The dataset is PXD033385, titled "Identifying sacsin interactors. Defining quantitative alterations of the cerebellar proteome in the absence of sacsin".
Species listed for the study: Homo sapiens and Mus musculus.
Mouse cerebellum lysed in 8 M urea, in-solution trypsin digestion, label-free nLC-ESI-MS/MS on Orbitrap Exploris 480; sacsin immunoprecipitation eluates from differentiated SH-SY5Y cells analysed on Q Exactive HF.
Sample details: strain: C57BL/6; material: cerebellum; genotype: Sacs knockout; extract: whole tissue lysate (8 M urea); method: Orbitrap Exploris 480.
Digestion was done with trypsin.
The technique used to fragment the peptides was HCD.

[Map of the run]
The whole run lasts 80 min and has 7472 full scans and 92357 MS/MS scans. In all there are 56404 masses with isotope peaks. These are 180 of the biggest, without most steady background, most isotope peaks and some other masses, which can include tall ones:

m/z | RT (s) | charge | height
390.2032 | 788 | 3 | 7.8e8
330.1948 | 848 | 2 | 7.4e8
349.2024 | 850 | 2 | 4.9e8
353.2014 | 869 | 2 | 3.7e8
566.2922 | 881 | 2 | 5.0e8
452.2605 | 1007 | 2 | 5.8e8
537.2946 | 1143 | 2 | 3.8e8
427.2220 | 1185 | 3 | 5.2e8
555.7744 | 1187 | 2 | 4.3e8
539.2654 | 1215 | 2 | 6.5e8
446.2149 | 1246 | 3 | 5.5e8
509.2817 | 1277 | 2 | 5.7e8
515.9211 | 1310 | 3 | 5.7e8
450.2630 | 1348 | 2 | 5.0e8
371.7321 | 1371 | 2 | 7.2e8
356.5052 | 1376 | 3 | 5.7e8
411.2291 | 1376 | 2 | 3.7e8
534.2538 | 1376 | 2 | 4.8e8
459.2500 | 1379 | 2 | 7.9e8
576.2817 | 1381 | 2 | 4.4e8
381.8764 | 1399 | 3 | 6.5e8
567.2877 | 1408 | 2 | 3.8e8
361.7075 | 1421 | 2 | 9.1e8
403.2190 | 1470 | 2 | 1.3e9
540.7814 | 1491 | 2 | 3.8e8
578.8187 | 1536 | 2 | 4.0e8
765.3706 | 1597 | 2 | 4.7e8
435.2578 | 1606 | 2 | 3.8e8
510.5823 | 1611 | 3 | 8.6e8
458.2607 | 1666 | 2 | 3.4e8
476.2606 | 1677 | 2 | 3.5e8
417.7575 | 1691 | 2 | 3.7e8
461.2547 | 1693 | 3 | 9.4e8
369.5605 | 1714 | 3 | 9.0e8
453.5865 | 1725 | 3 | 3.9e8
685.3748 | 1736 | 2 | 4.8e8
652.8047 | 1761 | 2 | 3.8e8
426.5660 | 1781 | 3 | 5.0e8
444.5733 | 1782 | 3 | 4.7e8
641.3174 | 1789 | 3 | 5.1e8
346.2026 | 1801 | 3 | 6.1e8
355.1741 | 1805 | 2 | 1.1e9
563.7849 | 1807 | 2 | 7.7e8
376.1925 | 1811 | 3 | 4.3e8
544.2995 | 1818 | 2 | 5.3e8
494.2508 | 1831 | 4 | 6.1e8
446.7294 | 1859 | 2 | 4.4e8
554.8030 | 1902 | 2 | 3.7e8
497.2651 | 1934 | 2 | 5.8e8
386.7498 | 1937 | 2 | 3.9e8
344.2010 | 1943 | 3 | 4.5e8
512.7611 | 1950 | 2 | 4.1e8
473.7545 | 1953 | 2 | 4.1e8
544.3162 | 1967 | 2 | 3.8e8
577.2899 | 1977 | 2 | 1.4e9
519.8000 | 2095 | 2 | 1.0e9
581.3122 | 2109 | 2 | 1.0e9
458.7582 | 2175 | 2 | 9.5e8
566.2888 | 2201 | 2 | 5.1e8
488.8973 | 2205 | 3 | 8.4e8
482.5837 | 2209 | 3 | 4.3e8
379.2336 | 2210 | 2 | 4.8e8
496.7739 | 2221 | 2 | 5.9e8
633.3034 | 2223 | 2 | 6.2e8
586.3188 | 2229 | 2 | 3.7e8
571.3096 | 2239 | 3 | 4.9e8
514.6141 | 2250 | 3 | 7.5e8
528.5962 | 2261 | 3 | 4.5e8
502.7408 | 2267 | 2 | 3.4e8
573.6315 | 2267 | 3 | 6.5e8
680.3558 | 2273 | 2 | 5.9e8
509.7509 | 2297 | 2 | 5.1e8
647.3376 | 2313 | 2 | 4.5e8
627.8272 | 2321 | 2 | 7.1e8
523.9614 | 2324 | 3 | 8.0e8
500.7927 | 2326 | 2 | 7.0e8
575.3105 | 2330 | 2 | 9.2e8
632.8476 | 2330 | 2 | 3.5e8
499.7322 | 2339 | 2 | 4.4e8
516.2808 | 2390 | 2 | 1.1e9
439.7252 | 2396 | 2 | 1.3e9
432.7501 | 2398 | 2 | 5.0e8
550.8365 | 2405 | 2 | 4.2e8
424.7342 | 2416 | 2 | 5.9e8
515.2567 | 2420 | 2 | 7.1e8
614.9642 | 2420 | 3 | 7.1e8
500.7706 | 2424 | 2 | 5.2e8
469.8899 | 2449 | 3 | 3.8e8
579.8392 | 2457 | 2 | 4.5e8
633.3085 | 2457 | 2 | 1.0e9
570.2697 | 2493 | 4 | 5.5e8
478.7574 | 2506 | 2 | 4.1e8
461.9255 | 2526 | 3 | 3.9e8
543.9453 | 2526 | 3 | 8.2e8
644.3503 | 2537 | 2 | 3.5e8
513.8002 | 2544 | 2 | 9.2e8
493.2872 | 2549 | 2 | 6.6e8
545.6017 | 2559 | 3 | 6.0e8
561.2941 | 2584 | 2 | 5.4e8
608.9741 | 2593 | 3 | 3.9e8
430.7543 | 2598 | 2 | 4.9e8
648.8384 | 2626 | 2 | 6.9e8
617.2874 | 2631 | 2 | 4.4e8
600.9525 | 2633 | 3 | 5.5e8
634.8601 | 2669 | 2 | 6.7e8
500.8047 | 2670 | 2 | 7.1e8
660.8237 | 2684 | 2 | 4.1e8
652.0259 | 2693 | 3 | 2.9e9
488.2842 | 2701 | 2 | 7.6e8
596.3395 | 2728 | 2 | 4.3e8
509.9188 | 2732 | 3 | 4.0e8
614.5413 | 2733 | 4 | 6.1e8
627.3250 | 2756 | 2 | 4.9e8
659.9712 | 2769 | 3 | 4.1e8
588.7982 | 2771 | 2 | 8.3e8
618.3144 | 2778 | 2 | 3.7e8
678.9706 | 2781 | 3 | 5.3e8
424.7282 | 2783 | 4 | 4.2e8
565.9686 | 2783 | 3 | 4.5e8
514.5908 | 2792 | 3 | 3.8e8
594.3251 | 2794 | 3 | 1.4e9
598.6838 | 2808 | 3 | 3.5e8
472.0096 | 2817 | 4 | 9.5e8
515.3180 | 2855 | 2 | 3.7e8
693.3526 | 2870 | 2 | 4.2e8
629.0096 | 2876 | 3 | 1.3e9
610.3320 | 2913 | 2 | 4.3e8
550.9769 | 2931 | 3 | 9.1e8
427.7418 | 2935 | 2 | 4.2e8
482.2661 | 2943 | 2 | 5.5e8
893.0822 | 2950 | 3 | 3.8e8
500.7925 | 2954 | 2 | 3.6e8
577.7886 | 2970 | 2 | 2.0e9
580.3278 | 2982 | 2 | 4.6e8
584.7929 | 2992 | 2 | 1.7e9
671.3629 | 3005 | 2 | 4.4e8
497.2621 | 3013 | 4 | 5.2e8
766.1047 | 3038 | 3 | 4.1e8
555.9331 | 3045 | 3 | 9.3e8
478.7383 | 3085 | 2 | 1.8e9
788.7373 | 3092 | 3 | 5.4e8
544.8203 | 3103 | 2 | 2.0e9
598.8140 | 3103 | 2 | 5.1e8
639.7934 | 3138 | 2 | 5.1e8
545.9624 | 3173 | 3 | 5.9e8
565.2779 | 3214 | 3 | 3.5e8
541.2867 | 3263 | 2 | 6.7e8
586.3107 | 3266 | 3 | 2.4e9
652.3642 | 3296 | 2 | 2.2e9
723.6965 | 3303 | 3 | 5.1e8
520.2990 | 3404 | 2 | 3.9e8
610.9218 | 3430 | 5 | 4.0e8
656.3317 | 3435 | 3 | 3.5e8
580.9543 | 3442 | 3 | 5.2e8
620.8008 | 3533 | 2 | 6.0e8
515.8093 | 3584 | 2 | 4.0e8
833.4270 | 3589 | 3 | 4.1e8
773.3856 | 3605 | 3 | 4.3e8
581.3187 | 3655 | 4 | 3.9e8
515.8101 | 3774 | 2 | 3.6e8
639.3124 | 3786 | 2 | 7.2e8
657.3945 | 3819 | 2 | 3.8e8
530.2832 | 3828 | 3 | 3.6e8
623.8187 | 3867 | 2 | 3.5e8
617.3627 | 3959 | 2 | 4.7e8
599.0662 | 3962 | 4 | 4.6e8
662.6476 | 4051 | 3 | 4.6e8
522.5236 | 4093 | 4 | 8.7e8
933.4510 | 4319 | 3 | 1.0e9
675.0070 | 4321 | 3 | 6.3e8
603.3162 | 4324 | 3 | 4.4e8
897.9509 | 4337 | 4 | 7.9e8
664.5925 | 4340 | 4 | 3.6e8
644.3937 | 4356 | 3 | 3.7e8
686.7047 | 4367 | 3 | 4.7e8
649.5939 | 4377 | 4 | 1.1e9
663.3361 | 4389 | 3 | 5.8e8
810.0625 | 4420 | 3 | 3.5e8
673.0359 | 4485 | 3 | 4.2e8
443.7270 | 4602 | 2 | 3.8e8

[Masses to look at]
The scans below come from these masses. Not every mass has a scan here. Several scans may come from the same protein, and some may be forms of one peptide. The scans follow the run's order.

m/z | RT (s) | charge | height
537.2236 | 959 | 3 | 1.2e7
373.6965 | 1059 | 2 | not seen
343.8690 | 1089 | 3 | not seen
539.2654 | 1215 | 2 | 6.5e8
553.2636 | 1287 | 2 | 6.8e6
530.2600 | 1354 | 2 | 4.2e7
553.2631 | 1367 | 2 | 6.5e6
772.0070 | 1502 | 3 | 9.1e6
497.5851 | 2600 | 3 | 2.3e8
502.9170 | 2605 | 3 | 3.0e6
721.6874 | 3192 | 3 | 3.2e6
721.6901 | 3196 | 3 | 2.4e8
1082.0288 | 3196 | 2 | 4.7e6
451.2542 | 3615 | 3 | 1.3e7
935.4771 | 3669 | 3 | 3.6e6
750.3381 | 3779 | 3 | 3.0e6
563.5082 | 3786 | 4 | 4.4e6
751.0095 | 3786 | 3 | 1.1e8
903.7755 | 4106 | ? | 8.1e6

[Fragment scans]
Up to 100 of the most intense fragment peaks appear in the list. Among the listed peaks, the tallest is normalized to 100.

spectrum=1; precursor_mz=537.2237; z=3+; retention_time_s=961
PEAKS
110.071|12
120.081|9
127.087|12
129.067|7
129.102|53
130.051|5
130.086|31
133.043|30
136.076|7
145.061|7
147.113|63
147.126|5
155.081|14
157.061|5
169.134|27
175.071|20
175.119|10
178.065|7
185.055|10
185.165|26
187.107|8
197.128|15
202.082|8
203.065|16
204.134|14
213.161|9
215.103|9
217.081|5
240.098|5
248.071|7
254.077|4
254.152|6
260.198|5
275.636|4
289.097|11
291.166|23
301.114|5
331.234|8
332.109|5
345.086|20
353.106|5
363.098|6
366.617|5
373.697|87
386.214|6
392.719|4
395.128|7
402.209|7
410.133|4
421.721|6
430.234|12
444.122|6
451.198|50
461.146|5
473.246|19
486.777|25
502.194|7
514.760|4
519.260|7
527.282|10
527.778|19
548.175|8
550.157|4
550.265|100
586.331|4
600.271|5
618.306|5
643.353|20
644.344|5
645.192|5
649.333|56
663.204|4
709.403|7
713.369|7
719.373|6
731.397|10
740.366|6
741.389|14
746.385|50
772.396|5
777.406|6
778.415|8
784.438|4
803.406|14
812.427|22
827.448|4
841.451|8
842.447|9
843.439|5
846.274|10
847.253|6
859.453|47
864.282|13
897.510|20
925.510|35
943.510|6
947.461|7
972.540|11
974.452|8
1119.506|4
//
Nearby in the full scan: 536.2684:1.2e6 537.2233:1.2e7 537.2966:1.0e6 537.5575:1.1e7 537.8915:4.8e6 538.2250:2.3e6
Peak annotations: 147.113 [y1] | 204.134 [y2] | 291.166 [y3] | 451.198 [y4] | 550.265 [y5] | 275.636 [y5^2] | 649.333 [y6] | 746.385 [y7] | 373.697 [y7^2] | 803.406 [y8] | 402.209 [y8^2] | 947.461 [y10] | 1119.506 [y12] | 203.065 [b2] | 363.098 [b3] | 548.175 [b5] | 663.204 [b6] | 864.282 [b9] | 129.102 [y1-18] | 130.086 [y1-17] | 187.107 [y2-17] | 185.055 [b2-18] | 345.086 [b3-18] | 645.192 [b6-18] | 846.274 [b9-18] | 847.253 [b9-17] | 175.071 [a2] | 127.087 [int(GP-28)] | 145.061 [int(SG)] | 155.081 [int(GP)] | 169.134 [int(PV-28)] | 197.128 [int(PV)] | 202.082 [int(SGG)] | 248.071 [int(SC[Carbamidomethyl])] | 254.152 [int(GPV)] | 289.097 [int(C[Carbamidomethyl]Q)] | 301.114 [int(QGD)] | 461.146 [int(C[Carbamidomethyl]QGD)] | 133.043 [Imm-C(cam)]
Candidates, best first:
1. DSC[Carbamidomethyl]QGDSGGPVVC[Carbamidomethyl]SGK | 99%
From: Serine protease 1 (PRSS1, P00760, Bos taurus), a common contaminant

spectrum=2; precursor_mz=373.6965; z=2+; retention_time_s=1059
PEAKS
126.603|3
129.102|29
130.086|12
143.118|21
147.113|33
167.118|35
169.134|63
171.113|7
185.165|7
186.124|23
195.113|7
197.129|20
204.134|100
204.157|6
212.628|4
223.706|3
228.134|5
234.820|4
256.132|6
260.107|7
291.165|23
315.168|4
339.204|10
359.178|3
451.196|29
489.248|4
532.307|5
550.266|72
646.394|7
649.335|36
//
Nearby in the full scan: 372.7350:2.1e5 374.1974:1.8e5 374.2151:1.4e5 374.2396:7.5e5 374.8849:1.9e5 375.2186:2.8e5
Compared with scan 1, the neutral mass is about 863.27 Da lighter. Recurring here: that scan's y1, y2, y3, y4, y5 and y6.
Peak annotations: 147.113 [y1] | 204.134 [y2] | 291.165 [y3] | 451.196 [y4] | 550.266 [y5] | 649.335 [y6] | 197.129 [b2] | 129.102 [y1-18] | 130.086 [y1-17] | 186.124 [y2-18] | 169.134 [a2] | 260.107 [int(VC[Carbamidomethyl])] | 359.178 [int(VVC[Carbamidomethyl])]
Candidates, best first:
1. PVVC[Carbamidomethyl]SGK | 99%
From: Serine protease 1 (PRSS1, P00760, Bos taurus), a common contaminant

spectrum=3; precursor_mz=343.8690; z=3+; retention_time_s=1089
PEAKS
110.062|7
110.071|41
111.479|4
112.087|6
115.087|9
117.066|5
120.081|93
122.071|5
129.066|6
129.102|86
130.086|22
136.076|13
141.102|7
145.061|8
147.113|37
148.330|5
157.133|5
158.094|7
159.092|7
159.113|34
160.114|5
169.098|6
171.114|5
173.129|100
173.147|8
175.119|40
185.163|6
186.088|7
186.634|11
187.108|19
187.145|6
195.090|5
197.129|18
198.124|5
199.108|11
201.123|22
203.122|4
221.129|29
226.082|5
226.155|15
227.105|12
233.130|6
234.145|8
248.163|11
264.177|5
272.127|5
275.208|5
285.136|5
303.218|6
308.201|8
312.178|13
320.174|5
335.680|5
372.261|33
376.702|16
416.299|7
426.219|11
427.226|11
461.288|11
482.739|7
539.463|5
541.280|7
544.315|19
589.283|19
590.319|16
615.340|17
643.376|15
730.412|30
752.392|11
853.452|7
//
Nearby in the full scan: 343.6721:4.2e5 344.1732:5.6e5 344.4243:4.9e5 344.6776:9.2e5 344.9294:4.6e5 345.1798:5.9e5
Peak annotations: 147.113 [y1] | 275.208 [y2] | 372.261 [y3] | 186.634 [y3^2] | 544.315 [y5] | 643.376 [y6] | 730.412 [y7] | 201.123 [b2] | 129.102 [y1-18] | 130.086 [y1-17] | 173.129 [a2] | 272.127 [int(VGD)]
Candidates, best first:
1. SIVSVGDPKK | 99%
From: Serine/threonine-protein kinase PAK 1 (Pak1, O88643) (or a close relative)

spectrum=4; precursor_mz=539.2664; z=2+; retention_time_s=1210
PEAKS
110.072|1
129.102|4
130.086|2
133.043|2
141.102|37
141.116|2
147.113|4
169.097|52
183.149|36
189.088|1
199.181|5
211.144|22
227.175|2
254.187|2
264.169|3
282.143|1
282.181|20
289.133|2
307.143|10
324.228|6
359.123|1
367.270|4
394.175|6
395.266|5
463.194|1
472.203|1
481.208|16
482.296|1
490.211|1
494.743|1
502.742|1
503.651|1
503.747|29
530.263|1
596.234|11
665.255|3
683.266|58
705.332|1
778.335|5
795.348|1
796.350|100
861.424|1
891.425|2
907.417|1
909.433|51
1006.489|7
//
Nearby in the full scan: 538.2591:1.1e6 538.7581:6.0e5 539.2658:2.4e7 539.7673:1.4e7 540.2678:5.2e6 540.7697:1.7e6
Peak annotations: 147.113 [y1] | 307.143 [y2] | 394.175 [y3] | 481.208 [y4] | 596.234 [y5] | 683.266 [y6] | 796.350 [y7] | 909.433 [y8] | 1006.489 [y9] | 503.747 [y9^2] | 169.097 [b2] | 282.181 [b3] | 395.266 [b4] | 482.296 [b5] | 129.102 [y1-18] | 130.086 [y1-17] | 289.133 [y2-18] | 463.194 [y4-18] | 665.255 [y6-18] | 778.335 [y7-18] | 891.425 [y8-18] | 494.743 [y9-18^2] | 264.169 [b3-18] | 141.102 [a2] | 254.187 [a3] | 367.270 [a4] | 530.263 [precursor-18^2] | 183.149 [int(PI-28)] | 199.181 [int(IL-28)] | 211.144 [int(PI)] | 227.175 [int(IL)] | 324.228 [int(PIL)] | 133.043 [Imm-C(cam)]
Candidates, best first:
1. APILSDSSC[Carbamidomethyl]K | 99%
From: Serine protease 1 (PRSS1, P00760, Bos taurus), a common contaminant

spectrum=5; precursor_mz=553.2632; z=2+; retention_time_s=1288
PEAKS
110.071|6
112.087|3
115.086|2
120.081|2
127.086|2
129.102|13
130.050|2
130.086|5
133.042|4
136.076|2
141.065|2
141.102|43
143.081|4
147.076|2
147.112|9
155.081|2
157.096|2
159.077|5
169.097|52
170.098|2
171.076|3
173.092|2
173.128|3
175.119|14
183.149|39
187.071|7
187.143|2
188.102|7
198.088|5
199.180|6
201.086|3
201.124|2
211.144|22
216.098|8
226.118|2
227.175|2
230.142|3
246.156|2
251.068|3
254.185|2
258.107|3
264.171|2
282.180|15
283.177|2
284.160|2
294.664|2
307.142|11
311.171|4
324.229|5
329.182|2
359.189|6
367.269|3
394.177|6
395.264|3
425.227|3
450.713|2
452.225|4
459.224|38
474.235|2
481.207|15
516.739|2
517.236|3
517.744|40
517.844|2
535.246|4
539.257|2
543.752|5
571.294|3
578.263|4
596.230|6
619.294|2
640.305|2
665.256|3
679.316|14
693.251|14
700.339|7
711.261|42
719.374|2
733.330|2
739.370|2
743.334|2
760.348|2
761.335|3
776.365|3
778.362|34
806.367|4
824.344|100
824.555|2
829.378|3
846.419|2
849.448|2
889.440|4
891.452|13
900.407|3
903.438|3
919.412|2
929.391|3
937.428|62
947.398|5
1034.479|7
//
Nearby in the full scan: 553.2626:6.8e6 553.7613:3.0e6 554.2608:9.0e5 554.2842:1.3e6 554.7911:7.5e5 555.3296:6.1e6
Relative to scan 4, the neutral mass is about 27.99 Da heavier. The peaks in common include scan 4's b2, b3, b4, y1, y2, y3, y4 and y5. Shifted by that mass, divided by the ion's charge: that scan's y6 to 711.261, y7 to 824.344, y8 to 937.428, y9 to 1034.479, y9^2 to 517.744.
Peak annotations: 147.112 [y1] | 307.142 [y2] | 394.177 [y3] | 481.207 [y4] | 596.230 [y5] | 711.261 [y6] | 824.344 [y7] | 937.428 [y8] | 1034.479 [y9] | 517.744 [y9^2] | 169.097 [b2] | 282.180 [b3] | 395.264 [b4] | 129.102 [y1-18] | 130.086 [y1-17] | 693.251 [y6-18] | 919.412 [y8-18] | 264.171 [b3-18] | 141.102 [a2] | 254.185 [a3] | 367.269 [a4] | 183.149 [int(PI-28)] | 199.180 [int(IL-28)] | 211.144 [int(PI)] | 227.175 [int(IL)] | 324.229 [int(PIL)] | 133.042 [Imm-C(cam)] | 170.098 [b2 isotope]
Candidates, best first:
1. APILS[Formyl]DSSC[Carbamidomethyl]K | 90%
From: Serine protease 1 (PRSS1, P00760, Bos taurus), a common contaminant

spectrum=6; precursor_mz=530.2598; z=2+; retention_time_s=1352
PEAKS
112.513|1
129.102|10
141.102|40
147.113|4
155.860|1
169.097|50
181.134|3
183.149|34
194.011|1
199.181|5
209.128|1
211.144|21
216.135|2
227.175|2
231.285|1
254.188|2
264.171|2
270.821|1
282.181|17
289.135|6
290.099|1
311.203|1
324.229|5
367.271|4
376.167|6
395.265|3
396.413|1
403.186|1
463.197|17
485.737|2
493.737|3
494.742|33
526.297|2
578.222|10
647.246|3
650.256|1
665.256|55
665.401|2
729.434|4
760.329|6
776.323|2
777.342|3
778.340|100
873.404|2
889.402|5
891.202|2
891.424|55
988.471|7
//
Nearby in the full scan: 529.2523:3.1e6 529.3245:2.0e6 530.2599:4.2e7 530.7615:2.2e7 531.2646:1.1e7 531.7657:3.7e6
Relative to scan 4, this peptide measures about 18.01 Da lighter. Shared peaks include that scan's b2, b3, b4 and y1. Moved by the same mass: that scan's y3 to 376.167, y4 to 463.197, y5 to 578.222, y6 to 665.256, y7 to 778.340.
Peak annotations: 147.113 [y1] | 376.167 [y3] | 463.197 [y4] | 578.222 [y5] | 665.256 [y6] | 778.340 [y7] | 891.424 [y8] | 988.471 [y9] | 494.742 [y9^2] | 169.097 [b2] | 282.181 [b3] | 395.265 [b4] | 129.102 [y1-18] | 289.135 [y2-18] | 647.246 [y6-18] | 760.329 [y7-18] | 485.737 [y9-18^2] | 264.171 [b3-18] | 141.102 [a2] | 254.188 [a3] | 367.271 [a4] | 183.149 [int(PI-28)] | 199.181 [int(IL-28)] | 211.144 [int(PI)] | 227.175 [int(IL)] | 290.099 [int(SDS)] | 324.229 [int(PIL)]
Candidates, best first:
1. APILSDSS[Dehydrated]C[Carbamidomethyl]K | 80%
2. APILSDS[Dehydrated]SC[Carbamidomethyl]K | 5%
From: Serine protease 1 (PRSS1, P00760, Bos taurus), a common contaminant

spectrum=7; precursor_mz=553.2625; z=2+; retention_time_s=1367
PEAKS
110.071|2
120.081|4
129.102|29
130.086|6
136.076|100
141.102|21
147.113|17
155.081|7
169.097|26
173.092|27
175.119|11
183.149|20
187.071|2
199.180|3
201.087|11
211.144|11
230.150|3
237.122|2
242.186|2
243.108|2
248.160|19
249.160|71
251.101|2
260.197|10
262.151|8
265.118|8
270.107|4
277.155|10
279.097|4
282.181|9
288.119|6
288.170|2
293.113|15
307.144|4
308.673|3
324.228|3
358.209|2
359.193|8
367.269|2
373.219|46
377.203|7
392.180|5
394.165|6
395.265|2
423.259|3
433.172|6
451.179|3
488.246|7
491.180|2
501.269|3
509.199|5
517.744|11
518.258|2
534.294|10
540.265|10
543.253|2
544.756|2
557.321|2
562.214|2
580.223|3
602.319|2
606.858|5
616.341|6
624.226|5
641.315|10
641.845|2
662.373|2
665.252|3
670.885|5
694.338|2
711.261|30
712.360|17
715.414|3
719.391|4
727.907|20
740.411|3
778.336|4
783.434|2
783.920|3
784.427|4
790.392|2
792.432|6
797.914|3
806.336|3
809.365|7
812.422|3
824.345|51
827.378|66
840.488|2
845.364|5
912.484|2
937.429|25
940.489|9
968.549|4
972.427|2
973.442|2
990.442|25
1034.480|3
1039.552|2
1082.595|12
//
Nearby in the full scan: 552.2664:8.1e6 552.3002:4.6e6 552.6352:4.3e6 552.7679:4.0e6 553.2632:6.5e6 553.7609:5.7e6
The same precursor as scan 5. A modification may sit on another residue here, which would move the fragments between the two sites. Shared peaks include that scan's b4, y1, y2, y6, y7, y8, y9 and y9^2.
Peak annotations: 147.113 [y1] | 307.144 [y2] | 509.199 [y4] | 624.226 [y5] | 711.261 [y6] | 824.345 [y7] | 937.429 [y8] | 1034.480 [y9] | 517.744 [y9^2] | 169.097 [b2] | 282.181 [b3] | 395.265 [b4] | 129.102 [y1-18] | 130.086 [y1-17] | 806.336 [y7-18] | 694.338 [b7-18] | 141.102 [a2] | 367.269 [a4] | 324.228 [int(PIL)] | 641.315 [int(PILSDS[Formyl])]
Candidates, best first:
1. APILSDS[Formyl]SC[Carbamidomethyl]K | 70%
2. APILSDSS[Formyl]C[Carbamidomethyl]K | 20%
From: Serine protease 1 (PRSS1, P00760, Bos taurus), a common contaminant

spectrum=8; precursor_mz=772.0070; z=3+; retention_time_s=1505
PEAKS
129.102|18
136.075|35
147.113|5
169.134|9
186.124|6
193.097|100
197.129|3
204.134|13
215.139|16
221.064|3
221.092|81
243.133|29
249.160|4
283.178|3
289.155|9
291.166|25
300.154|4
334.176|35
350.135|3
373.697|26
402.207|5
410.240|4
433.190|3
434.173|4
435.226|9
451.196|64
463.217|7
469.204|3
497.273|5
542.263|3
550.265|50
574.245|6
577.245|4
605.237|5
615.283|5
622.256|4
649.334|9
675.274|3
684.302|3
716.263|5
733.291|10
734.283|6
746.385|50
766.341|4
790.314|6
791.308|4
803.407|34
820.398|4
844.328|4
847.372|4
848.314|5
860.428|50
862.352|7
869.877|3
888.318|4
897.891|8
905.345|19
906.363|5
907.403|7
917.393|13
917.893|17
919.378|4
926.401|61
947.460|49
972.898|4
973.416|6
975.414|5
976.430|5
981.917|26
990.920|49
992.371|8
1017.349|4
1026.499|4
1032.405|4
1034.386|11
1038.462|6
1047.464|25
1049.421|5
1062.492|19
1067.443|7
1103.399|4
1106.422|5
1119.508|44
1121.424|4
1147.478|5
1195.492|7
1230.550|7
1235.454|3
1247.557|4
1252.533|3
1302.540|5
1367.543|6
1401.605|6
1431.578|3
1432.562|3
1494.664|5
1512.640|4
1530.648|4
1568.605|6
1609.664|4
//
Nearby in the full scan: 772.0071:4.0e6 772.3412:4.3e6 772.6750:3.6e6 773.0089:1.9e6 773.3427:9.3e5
Compared with scan 1, the neutral mass is about 704.35 Da heavier. Recurring here: that scan's y5, y6, y7, y7^2, y8, y8^2, y10 and y12. Moved by the same mass: scan 1's b3 to 1067.443 (b10 here), b5 to 1252.533 (b12 here), b6 to 1367.543 (b13 here).
Peak annotations: 147.113 [y1] | 204.134 [y2] | 291.166 [y3] | 451.196 [y4] | 550.265 [y5] | 649.334 [y6] | 746.385 [y7] | 373.697 [y7^2] | 803.407 [y8] | 402.207 [y8^2] | 860.428 [y9] | 947.460 [y10] | 1062.492 [y11] | 1119.508 [y12] | 1247.557 [y13] | 1609.664 [y16] | 897.891 [y18^2] | 926.401 [y19^2] | 990.920 [y20^2] | 1047.464 [y21^2] | 221.092 [b2] | 334.176 [b3] | 463.217 [b4] | 1067.443 [b10] | 1252.533 [b12] | 1367.543 [b13] | 129.102 [y1-18] | 186.124 [y2-18] | 433.190 [y4-18] | 434.173 [y4-17] | 1230.550 [y13-17] | 615.283 [y13-18^2] | 917.393 [y19-18^2] | 917.893 [y19-17^2] | 981.917 [y20-18^2] | 1038.462 [y21-18^2] | 675.274 [b13-18^2] | 193.097 [a2] | 435.226 [a4] | 169.134 [int(PV-28)] | 197.129 [int(PV)] | 215.139 [int(LE-28)] | 243.133 [int(LE)] | 300.154 [int(LEG)] | 136.075 [Imm-Y]
Candidates, best first:
1. GYLEGGKDSC[Carbamidomethyl]QGDSGGPVVC[Carbamidomethyl]SGK | 99%
From: Serine protease 1 (PRSS1, P00760, Bos taurus), a common contaminant

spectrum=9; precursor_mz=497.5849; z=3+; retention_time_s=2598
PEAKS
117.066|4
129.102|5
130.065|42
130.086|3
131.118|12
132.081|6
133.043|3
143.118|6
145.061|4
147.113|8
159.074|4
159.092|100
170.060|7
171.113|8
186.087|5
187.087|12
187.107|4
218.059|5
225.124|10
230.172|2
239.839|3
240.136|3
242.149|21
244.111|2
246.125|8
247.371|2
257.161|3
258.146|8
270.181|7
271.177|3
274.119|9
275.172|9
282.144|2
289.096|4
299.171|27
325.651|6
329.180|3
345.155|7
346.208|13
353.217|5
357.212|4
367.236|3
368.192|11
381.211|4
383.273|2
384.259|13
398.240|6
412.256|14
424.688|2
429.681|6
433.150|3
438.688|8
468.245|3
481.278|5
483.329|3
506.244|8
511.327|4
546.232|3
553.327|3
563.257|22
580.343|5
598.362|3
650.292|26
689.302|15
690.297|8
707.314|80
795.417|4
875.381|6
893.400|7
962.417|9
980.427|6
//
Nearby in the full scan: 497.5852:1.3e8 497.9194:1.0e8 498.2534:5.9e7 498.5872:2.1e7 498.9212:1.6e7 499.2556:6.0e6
Peak annotations: 147.113 [y1] | 275.172 [y2] | 346.208 [y3] | 506.244 [y4] | 563.257 [y5] | 650.292 [y6] | 325.651 [y6^2] | 707.314 [y7] | 893.400 [y8] | 980.427 [y9] | 242.149 [b2] | 299.171 [b3] | 412.256 [b4] | 511.327 [b5] | 598.362 [b6] | 129.102 [y1-18] | 130.086 [y1-17] | 257.161 [y2-18] | 258.146 [y2-17] | 329.180 [y3-17] | 546.232 [y5-17] | 689.302 [y7-18] | 690.297 [y7-17] | 345.155 [y7-18^2] | 875.381 [y8-18] | 438.688 [y8-17^2] | 962.417 [y9-18] | 225.124 [b2-17] | 282.144 [b3-17] | 580.343 [b6-18] | 271.177 [a3] | 384.259 [a4] | 483.329 [a5] | 117.066 [int(GS-28)] | 143.118 [int(GI-28)] | 145.061 [int(GS)] | 171.113 [int(GI)] | 186.087 [int(QG)] | 187.107 [int(VS)] | 218.059 [int(GC[Carbamidomethyl])] | 246.125 [int(SW-28)] | 270.181 [int(GIV)] | 274.119 [int(SW)] | 289.096 [int(GC[Carbamidomethyl]A)] | 357.212 [int(GIVS)] | 398.240 [int(QGIV)] | 133.043 [Imm-C(cam)] | 159.092 [Imm-W]
Candidates, best first:
1. LQGIVSWGSGC[Carbamidomethyl]AQK | 99%
From: Serine protease 1 (PRSS1, P00760, Bos taurus), a common contaminant

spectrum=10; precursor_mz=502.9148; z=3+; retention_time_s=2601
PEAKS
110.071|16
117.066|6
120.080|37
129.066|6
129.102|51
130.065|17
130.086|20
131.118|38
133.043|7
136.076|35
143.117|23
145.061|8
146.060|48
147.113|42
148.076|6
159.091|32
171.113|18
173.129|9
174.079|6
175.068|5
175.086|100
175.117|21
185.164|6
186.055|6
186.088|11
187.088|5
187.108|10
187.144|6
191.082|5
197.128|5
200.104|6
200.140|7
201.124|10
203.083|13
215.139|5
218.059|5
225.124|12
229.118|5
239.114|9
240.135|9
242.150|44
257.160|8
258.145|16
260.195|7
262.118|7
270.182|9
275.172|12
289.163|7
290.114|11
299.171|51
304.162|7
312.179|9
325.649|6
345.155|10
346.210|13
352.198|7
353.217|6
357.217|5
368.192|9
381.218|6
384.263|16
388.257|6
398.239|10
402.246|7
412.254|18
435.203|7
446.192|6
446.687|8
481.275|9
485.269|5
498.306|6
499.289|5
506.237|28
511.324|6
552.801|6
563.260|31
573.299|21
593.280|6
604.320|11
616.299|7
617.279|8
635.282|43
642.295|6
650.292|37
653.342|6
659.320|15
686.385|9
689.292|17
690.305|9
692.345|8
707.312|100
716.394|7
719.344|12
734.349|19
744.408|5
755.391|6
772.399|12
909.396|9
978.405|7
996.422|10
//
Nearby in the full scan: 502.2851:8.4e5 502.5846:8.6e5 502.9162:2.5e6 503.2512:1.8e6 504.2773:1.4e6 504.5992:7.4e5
Compared with scan 9, the neutral mass is about 15.99 Da heavier. Recurring here: scan 9's y1, y2, y3, y4, y5, y6, y6^2 and y7. Moved by the same mass: that scan's y8 to 909.396, y9 to 996.422.
Peak annotations: 147.113 [y1] | 275.172 [y2] | 346.210 [y3] | 506.237 [y4] | 563.260 [y5] | 650.292 [y6] | 325.649 [y6^2] | 707.312 [y7] | 909.396 [y8] | 996.422 [y9] | 242.150 [b2] | 299.171 [b3] | 412.254 [b4] | 511.324 [b5] | 129.102 [y1-18] | 130.086 [y1-17] | 257.160 [y2-18] | 258.145 [y2-17] | 345.155 [y7-18^2] | 446.192 [y8-18^2] | 446.687 [y8-17^2] | 978.405 [y9-18] | 225.124 [b2-17] | 384.263 [a4] | 270.182 [int(GIV)] | 398.239 [int(QGIV)] | 133.043 [Imm-C(cam)] | 159.091 [Imm-W]
Candidates, best first:
1. LQGIVSW[Oxidation]GSGC[Carbamidomethyl]AQK | 90%
From: Serine protease 1 (PRSS1, P00760, Bos taurus), a common contaminant

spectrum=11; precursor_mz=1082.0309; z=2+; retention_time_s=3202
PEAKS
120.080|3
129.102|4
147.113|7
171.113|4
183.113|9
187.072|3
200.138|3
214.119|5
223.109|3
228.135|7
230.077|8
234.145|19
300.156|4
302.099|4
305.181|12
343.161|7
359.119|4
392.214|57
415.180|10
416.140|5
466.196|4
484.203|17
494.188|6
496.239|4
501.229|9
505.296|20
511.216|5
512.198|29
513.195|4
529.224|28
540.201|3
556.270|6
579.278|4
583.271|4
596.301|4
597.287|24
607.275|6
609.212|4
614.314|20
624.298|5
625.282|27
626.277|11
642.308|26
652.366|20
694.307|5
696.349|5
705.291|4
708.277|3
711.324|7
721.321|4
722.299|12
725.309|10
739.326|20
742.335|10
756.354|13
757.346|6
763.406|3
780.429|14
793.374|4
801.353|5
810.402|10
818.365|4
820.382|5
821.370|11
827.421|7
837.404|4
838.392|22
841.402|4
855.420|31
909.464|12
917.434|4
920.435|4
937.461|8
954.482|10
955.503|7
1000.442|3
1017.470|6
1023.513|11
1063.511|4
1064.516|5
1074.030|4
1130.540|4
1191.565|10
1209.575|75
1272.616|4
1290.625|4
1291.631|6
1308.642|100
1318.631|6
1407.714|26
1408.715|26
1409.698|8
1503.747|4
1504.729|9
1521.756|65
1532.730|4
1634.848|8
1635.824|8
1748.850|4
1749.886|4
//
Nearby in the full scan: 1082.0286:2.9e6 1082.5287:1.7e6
Peak annotations: 147.113 [y1] | 234.145 [y2] | 305.181 [y3] | 392.214 [y4] | 505.296 [y5] | 652.366 [y6] | 780.429 [y7] | 909.464 [y8] | 1023.513 [y9] | 1209.575 [y11] | 1308.642 [y12] | 1407.714 [y13] | 1521.756 [y14] | 1634.848 [y15] | 171.113 [b2] | 300.156 [b3] | 415.180 [b4] | 529.224 [b5] | 642.308 [b6] | 756.354 [b7] | 855.420 [b8] | 954.482 [b9] | 129.102 [y1-18] | 763.406 [y7-17] | 1063.511 [y10-17] | 1191.565 [y11-18] | 1290.625 [y12-18] | 1291.631 [y12-17] | 1503.747 [y14-18] | 1504.729 [y14-17] | 511.216 [b5-18] | 512.198 [b5-17] | 624.298 [b6-18] | 625.282 [b6-17] | 739.326 [b7-17] | 837.404 [b8-18] | 838.392 [b8-17] | 937.461 [b9-17] | 501.229 [a5] | 614.314 [a6] | 827.421 [a8] | 187.072 [int(GE)] | 200.138 [int(NI-28)] | 214.119 [int(NV)] | 228.135 [int(NI)] | 230.077 [int(DN)] | 302.099 [int(GED)] | 343.161 [int(DNI)] | 359.119 [int(EDN)] | 416.140 [int(GEDN)] | 120.080 [Imm-F] | 1064.516 [y10-17 isotope] | 1408.715 [y13 isotope]
Candidates, best first:
1. LGEDNINVVEGNEQFISASK | 99%
From: Serine protease 1 (PRSS1, P00760, Bos taurus), a common contaminant

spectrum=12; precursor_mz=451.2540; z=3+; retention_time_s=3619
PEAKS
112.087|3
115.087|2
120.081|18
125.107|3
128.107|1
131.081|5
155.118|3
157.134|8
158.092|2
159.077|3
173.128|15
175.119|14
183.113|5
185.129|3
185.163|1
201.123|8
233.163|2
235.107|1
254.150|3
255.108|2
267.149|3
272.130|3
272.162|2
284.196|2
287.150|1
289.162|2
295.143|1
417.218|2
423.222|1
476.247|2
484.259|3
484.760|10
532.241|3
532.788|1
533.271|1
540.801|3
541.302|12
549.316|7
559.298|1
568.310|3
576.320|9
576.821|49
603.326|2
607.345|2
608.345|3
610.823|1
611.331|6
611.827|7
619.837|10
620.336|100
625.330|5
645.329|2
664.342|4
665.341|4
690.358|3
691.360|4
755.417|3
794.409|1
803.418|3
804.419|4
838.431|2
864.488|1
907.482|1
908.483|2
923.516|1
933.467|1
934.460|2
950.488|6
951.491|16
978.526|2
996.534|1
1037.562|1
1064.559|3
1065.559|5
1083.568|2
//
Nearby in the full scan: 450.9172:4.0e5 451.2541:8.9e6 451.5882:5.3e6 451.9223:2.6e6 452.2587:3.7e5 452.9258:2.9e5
Peak annotations: 175.119 [y1] | 289.162 [y2] | 549.316 [y4] | 664.342 [y5] | 484.259 [y7^2] | 540.801 [y8^2] | 576.320 [y9^2] | 619.837 [y10^2] | 201.123 [b2] | 272.162 [b3] | 158.092 [y1-17] | 803.418 [y6-17] | 950.488 [y7-17] | 183.113 [b2-18] | 254.150 [b3-18] | 173.128 [a2] | 112.087 [Imm-R-17] | 120.081 [Imm-F]
Candidates, best first:
1. LSAIFRDFLNR | 99%
From: a variant or close relative of Serine/threonine-protein kinase PAK 1 (Pak1, O88643)

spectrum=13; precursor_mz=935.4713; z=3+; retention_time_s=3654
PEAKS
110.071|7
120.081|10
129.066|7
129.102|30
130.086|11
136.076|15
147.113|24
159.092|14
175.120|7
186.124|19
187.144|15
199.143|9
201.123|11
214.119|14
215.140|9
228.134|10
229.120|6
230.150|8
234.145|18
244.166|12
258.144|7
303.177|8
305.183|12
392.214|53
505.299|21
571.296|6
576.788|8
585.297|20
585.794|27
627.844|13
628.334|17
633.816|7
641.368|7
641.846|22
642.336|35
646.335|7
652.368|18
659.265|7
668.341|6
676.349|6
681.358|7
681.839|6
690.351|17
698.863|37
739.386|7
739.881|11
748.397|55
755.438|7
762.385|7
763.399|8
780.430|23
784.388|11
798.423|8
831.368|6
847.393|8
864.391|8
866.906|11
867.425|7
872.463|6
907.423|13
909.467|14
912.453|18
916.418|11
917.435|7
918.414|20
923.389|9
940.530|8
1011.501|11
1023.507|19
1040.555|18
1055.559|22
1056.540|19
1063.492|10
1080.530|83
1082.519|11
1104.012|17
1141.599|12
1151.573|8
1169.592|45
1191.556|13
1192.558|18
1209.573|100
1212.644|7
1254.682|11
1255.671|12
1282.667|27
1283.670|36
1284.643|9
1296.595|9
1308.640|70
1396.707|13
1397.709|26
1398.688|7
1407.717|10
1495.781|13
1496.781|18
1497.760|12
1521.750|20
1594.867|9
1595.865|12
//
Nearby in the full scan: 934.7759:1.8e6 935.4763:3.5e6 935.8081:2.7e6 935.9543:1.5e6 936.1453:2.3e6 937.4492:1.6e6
Peak annotations: 147.113 [y1] | 234.145 [y2] | 305.183 [y3] | 392.214 [y4] | 505.299 [y5] | 652.368 [y6] | 780.430 [y7] | 909.467 [y8] | 1023.507 [y9] | 1080.530 [y10] | 1209.573 [y11] | 1308.640 [y12] | 1407.717 [y13] | 1521.750 [y14] | 258.144 [b3] | 641.368 [b6] | 940.530 [b9] | 1055.559 [b10] | 1169.592 [b11] | 585.297 [b11^2] | 1282.667 [b12] | 641.846 [b12^2] | 1396.707 [b13] | 698.863 [b13^2] | 1495.781 [b14] | 748.397 [b14^2] | 1594.867 [b15] | 129.102 [y1-18] | 130.086 [y1-17] | 763.399 [y7-17] | 1063.492 [y10-17] | 1191.556 [y11-18] | 1192.558 [y11-17] | 1151.573 [b11-18] | 576.788 [b11-17^2] | 690.351 [b13-17^2] | 739.386 [b14-18^2] | 739.881 [b14-17^2] | 230.150 [a3] | 1141.599 [a11] | 1254.682 [a12] | 186.124 [int(NV-28)] | 199.143 [int(VV)] | 201.123 [int(IS)] | 214.119 [int(NV)] | 228.134 [int(QV)] | 229.120 [int(VE)] | 120.081 [Imm-F] | 585.794 [b11^2 isotope] | 1283.670 [b12 isotope] | 1397.709 [b13 isotope] | 1496.781 [b14 isotope] | 1595.865 [b15 isotope]
Candidates, best first:
1. SGIQVRLGEDNINVVEGNEQFISASK as its M+1 isotope | 85%
From: Serine protease 1 (PRSS1, P00760, Bos taurus), a common contaminant

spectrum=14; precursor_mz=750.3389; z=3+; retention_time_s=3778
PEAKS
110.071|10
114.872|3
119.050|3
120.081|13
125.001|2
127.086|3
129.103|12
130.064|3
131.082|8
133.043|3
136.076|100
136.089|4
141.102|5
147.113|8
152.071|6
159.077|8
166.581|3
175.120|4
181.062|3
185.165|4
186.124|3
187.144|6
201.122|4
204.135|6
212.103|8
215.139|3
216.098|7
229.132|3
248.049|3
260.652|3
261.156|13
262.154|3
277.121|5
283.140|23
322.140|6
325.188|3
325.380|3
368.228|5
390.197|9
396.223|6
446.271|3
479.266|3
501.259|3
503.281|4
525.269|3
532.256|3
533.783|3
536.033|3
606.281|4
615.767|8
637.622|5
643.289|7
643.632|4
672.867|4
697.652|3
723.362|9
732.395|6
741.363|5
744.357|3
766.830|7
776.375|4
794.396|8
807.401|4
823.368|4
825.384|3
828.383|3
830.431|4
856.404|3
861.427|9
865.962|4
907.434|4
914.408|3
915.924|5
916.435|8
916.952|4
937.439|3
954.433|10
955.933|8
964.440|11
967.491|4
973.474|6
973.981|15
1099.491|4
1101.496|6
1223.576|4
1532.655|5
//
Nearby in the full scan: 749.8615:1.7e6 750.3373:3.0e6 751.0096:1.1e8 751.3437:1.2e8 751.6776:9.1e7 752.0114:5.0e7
Peak annotations: 147.113 [y1] | 204.135 [y2] | 261.156 [y3] | 131.082 [y3^2] | 390.197 [y4] | 503.281 [y5] | 723.362 [y7] | 794.396 [y8] | 954.433 [y9] | 1101.496 [y10] | 1532.655 [y14] | 766.830 [y14^2] | 823.368 [y15^2] | 915.924 [y17^2] | 964.440 [y18^2] | 697.652 [y19^3] | 159.077 [b2] | 322.140 [b3] | 129.103 [y1-18] | 186.124 [y2-18] | 615.767 [y11-18^2] | 955.933 [y18-17^2] | 283.140 [int(PGQ)] | 325.188 [int(QIT[Dehydrated])] | 396.223 [int(PGQI)] | 120.081 [Imm-F] | 133.043 [Imm-C(cam)] | 136.076 [Imm-Y]
Candidates, best first:
1. SAYPGQIT[Dehydrated]SNM[Oxidation]FC[Carbamidomethyl]AGYLEGGK | 55%
2. SAYPGQITS[Dehydrated]NM[Oxidation]FC[Carbamidomethyl]AGYLEGGK | 30%
From: Serine protease 1 (PRSS1, P00760, Bos taurus), a common contaminant

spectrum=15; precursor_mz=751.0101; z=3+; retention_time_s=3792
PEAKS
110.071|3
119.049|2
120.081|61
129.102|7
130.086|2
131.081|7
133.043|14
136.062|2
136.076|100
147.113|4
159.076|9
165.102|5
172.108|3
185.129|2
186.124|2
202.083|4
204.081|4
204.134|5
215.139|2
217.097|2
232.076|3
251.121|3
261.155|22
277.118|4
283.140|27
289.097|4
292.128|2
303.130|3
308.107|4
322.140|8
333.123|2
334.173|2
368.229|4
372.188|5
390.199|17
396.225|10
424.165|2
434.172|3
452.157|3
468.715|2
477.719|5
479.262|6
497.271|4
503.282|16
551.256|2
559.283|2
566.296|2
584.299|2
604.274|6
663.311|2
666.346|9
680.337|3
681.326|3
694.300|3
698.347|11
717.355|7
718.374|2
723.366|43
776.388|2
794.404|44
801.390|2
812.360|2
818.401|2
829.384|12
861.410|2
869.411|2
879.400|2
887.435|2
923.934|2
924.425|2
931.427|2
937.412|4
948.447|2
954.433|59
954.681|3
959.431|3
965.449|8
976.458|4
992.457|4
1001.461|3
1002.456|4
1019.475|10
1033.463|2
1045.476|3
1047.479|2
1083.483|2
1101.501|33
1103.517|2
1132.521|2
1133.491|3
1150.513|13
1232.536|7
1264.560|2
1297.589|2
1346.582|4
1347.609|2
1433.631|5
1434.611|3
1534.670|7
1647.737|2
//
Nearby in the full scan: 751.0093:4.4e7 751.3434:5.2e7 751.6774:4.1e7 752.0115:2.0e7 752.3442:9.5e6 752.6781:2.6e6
Peak annotations: 147.113 [y1] | 204.134 [y2] | 261.155 [y3] | 131.081 [y3^2] | 390.199 [y4] | 503.282 [y5] | 666.346 [y6] | 723.366 [y7] | 794.404 [y8] | 954.433 [y9] | 477.719 [y9^2] | 1101.501 [y10] | 551.256 [y10^2] | 1232.536 [y11] | 1346.582 [y12] | 1433.631 [y13] | 1534.670 [y14] | 1647.737 [y15] | 965.449 [y18^2] | 159.076 [b2] | 322.140 [b3] | 604.274 [b6] | 717.355 [b7] | 818.401 [b8] | 1019.475 [b10] | 1150.513 [b11] | 1297.589 [b12] | 129.102 [y1-18] | 130.086 [y1-17] | 186.124 [y2-18] | 372.188 [y4-18] | 776.388 [y8-18] | 937.412 [y9-17] | 468.715 [y9-18^2] | 1083.483 [y10-18] | 879.400 [y16-18^2] | 887.435 [b9-18] | 1001.461 [b10-18] | 1002.456 [b10-17] | 1132.521 [b11-18] | 1133.491 [b11-17] | 202.083 [int(SN)] | 204.081 [int(C[Carbamidomethyl]A-28)] | 215.139 [int(IT)] | 232.076 [int(C[Carbamidomethyl]A)] | 283.140 [int(PGQ)] | 289.097 [int(C[Carbamidomethyl]AG)] | 292.128 [int(AGY)] | 303.130 [int(TSN)] | 308.107 [int(FC[Carbamidomethyl])] | 333.123 [int(SNM)] | 396.225 [int(PGQI)] | 434.172 [int(TSNM)] | 452.157 [int(C[Carbamidomethyl]AGY)] | 497.271 [int(PGQIT)] | 120.081 [Imm-F] | 133.043 [Imm-C(cam)] | 136.076 [Imm-Y]
Candidates, best first:
1. SAYPGQITSNMFC[Carbamidomethyl]AGYLEGGK | 99%
From: Serine protease 1 (PRSS1, P00760, Bos taurus), a common contaminant

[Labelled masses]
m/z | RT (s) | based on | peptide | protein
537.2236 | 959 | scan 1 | DSC[Carbamidomethyl]QGDSGGPVVC[Carbamidomethyl]SGK | PRSS1 of Bos taurus, a contaminant
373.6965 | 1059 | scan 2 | PVVC[Carbamidomethyl]SGK | PRSS1 of Bos taurus, a contaminant
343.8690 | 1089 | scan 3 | SIVSVGDPKK | Pak1 (or a close relative)
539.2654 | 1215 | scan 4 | APILSDSSC[Carbamidomethyl]K | PRSS1 of Bos taurus, a contaminant
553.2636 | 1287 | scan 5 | APILS[Formyl]DSSC[Carbamidomethyl]K | PRSS1 of Bos taurus, a contaminant
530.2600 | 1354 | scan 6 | APILSDSS[Dehydrated]C[Carbamidomethyl]K (site uncertain) | PRSS1 of Bos taurus, a contaminant
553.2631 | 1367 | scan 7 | APILSDS[Formyl]SC[Carbamidomethyl]K (site uncertain) | PRSS1 of Bos taurus, a contaminant
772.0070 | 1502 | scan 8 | GYLEGGKDSC[Carbamidomethyl]QGDSGGPVVC[Carbamidomethyl]SGK | PRSS1 of Bos taurus, a contaminant
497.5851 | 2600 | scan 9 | LQGIVSWGSGC[Carbamidomethyl]AQK | PRSS1 of Bos taurus, a contaminant
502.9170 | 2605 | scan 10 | LQGIVSW[Oxidation]GSGC[Carbamidomethyl]AQK | PRSS1 of Bos taurus, a contaminant
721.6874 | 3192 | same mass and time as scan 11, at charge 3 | LGEDNINVVEGNEQFISASK | PRSS1 of Bos taurus, a contaminant
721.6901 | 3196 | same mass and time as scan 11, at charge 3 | LGEDNINVVEGNEQFISASK | PRSS1 of Bos taurus, a contaminant
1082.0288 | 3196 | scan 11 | LGEDNINVVEGNEQFISASK | PRSS1 of Bos taurus, a contaminant
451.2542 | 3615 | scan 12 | LSAIFRDFLNR | a variant or close relative of Pak1
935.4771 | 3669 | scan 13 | SGIQVRLGEDNINVVEGNEQFISASK as its M+1 isotope | PRSS1 of Bos taurus, a contaminant
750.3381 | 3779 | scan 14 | SAYPGQIT[Dehydrated]SNM[Oxidation]FC[Carbamidomethyl]AGYLEGGK (site uncertain) | PRSS1 of Bos taurus, a contaminant
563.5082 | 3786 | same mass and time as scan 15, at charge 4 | SAYPGQITSNMFC[Carbamidomethyl]AGYLEGGK | PRSS1 of Bos taurus, a contaminant
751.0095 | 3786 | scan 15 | SAYPGQITSNMFC[Carbamidomethyl]AGYLEGGK | PRSS1 of Bos taurus, a contaminant
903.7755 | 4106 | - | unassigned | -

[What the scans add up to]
- Scans 1, 2, 4, 5, 6, 7, 8, 9, 10, 11, 13, 14 and 15: 8 peptides of Serine protease 1 (PRSS1, P00760, Bos taurus), a common contaminant. These scans cover residues 67-92 and 163-223 of its 246 residues.
- Scans 3 and 12: 2 peptides of Serine/threonine-protein kinase PAK 1 (Pak1, O88643) or of its close relatives.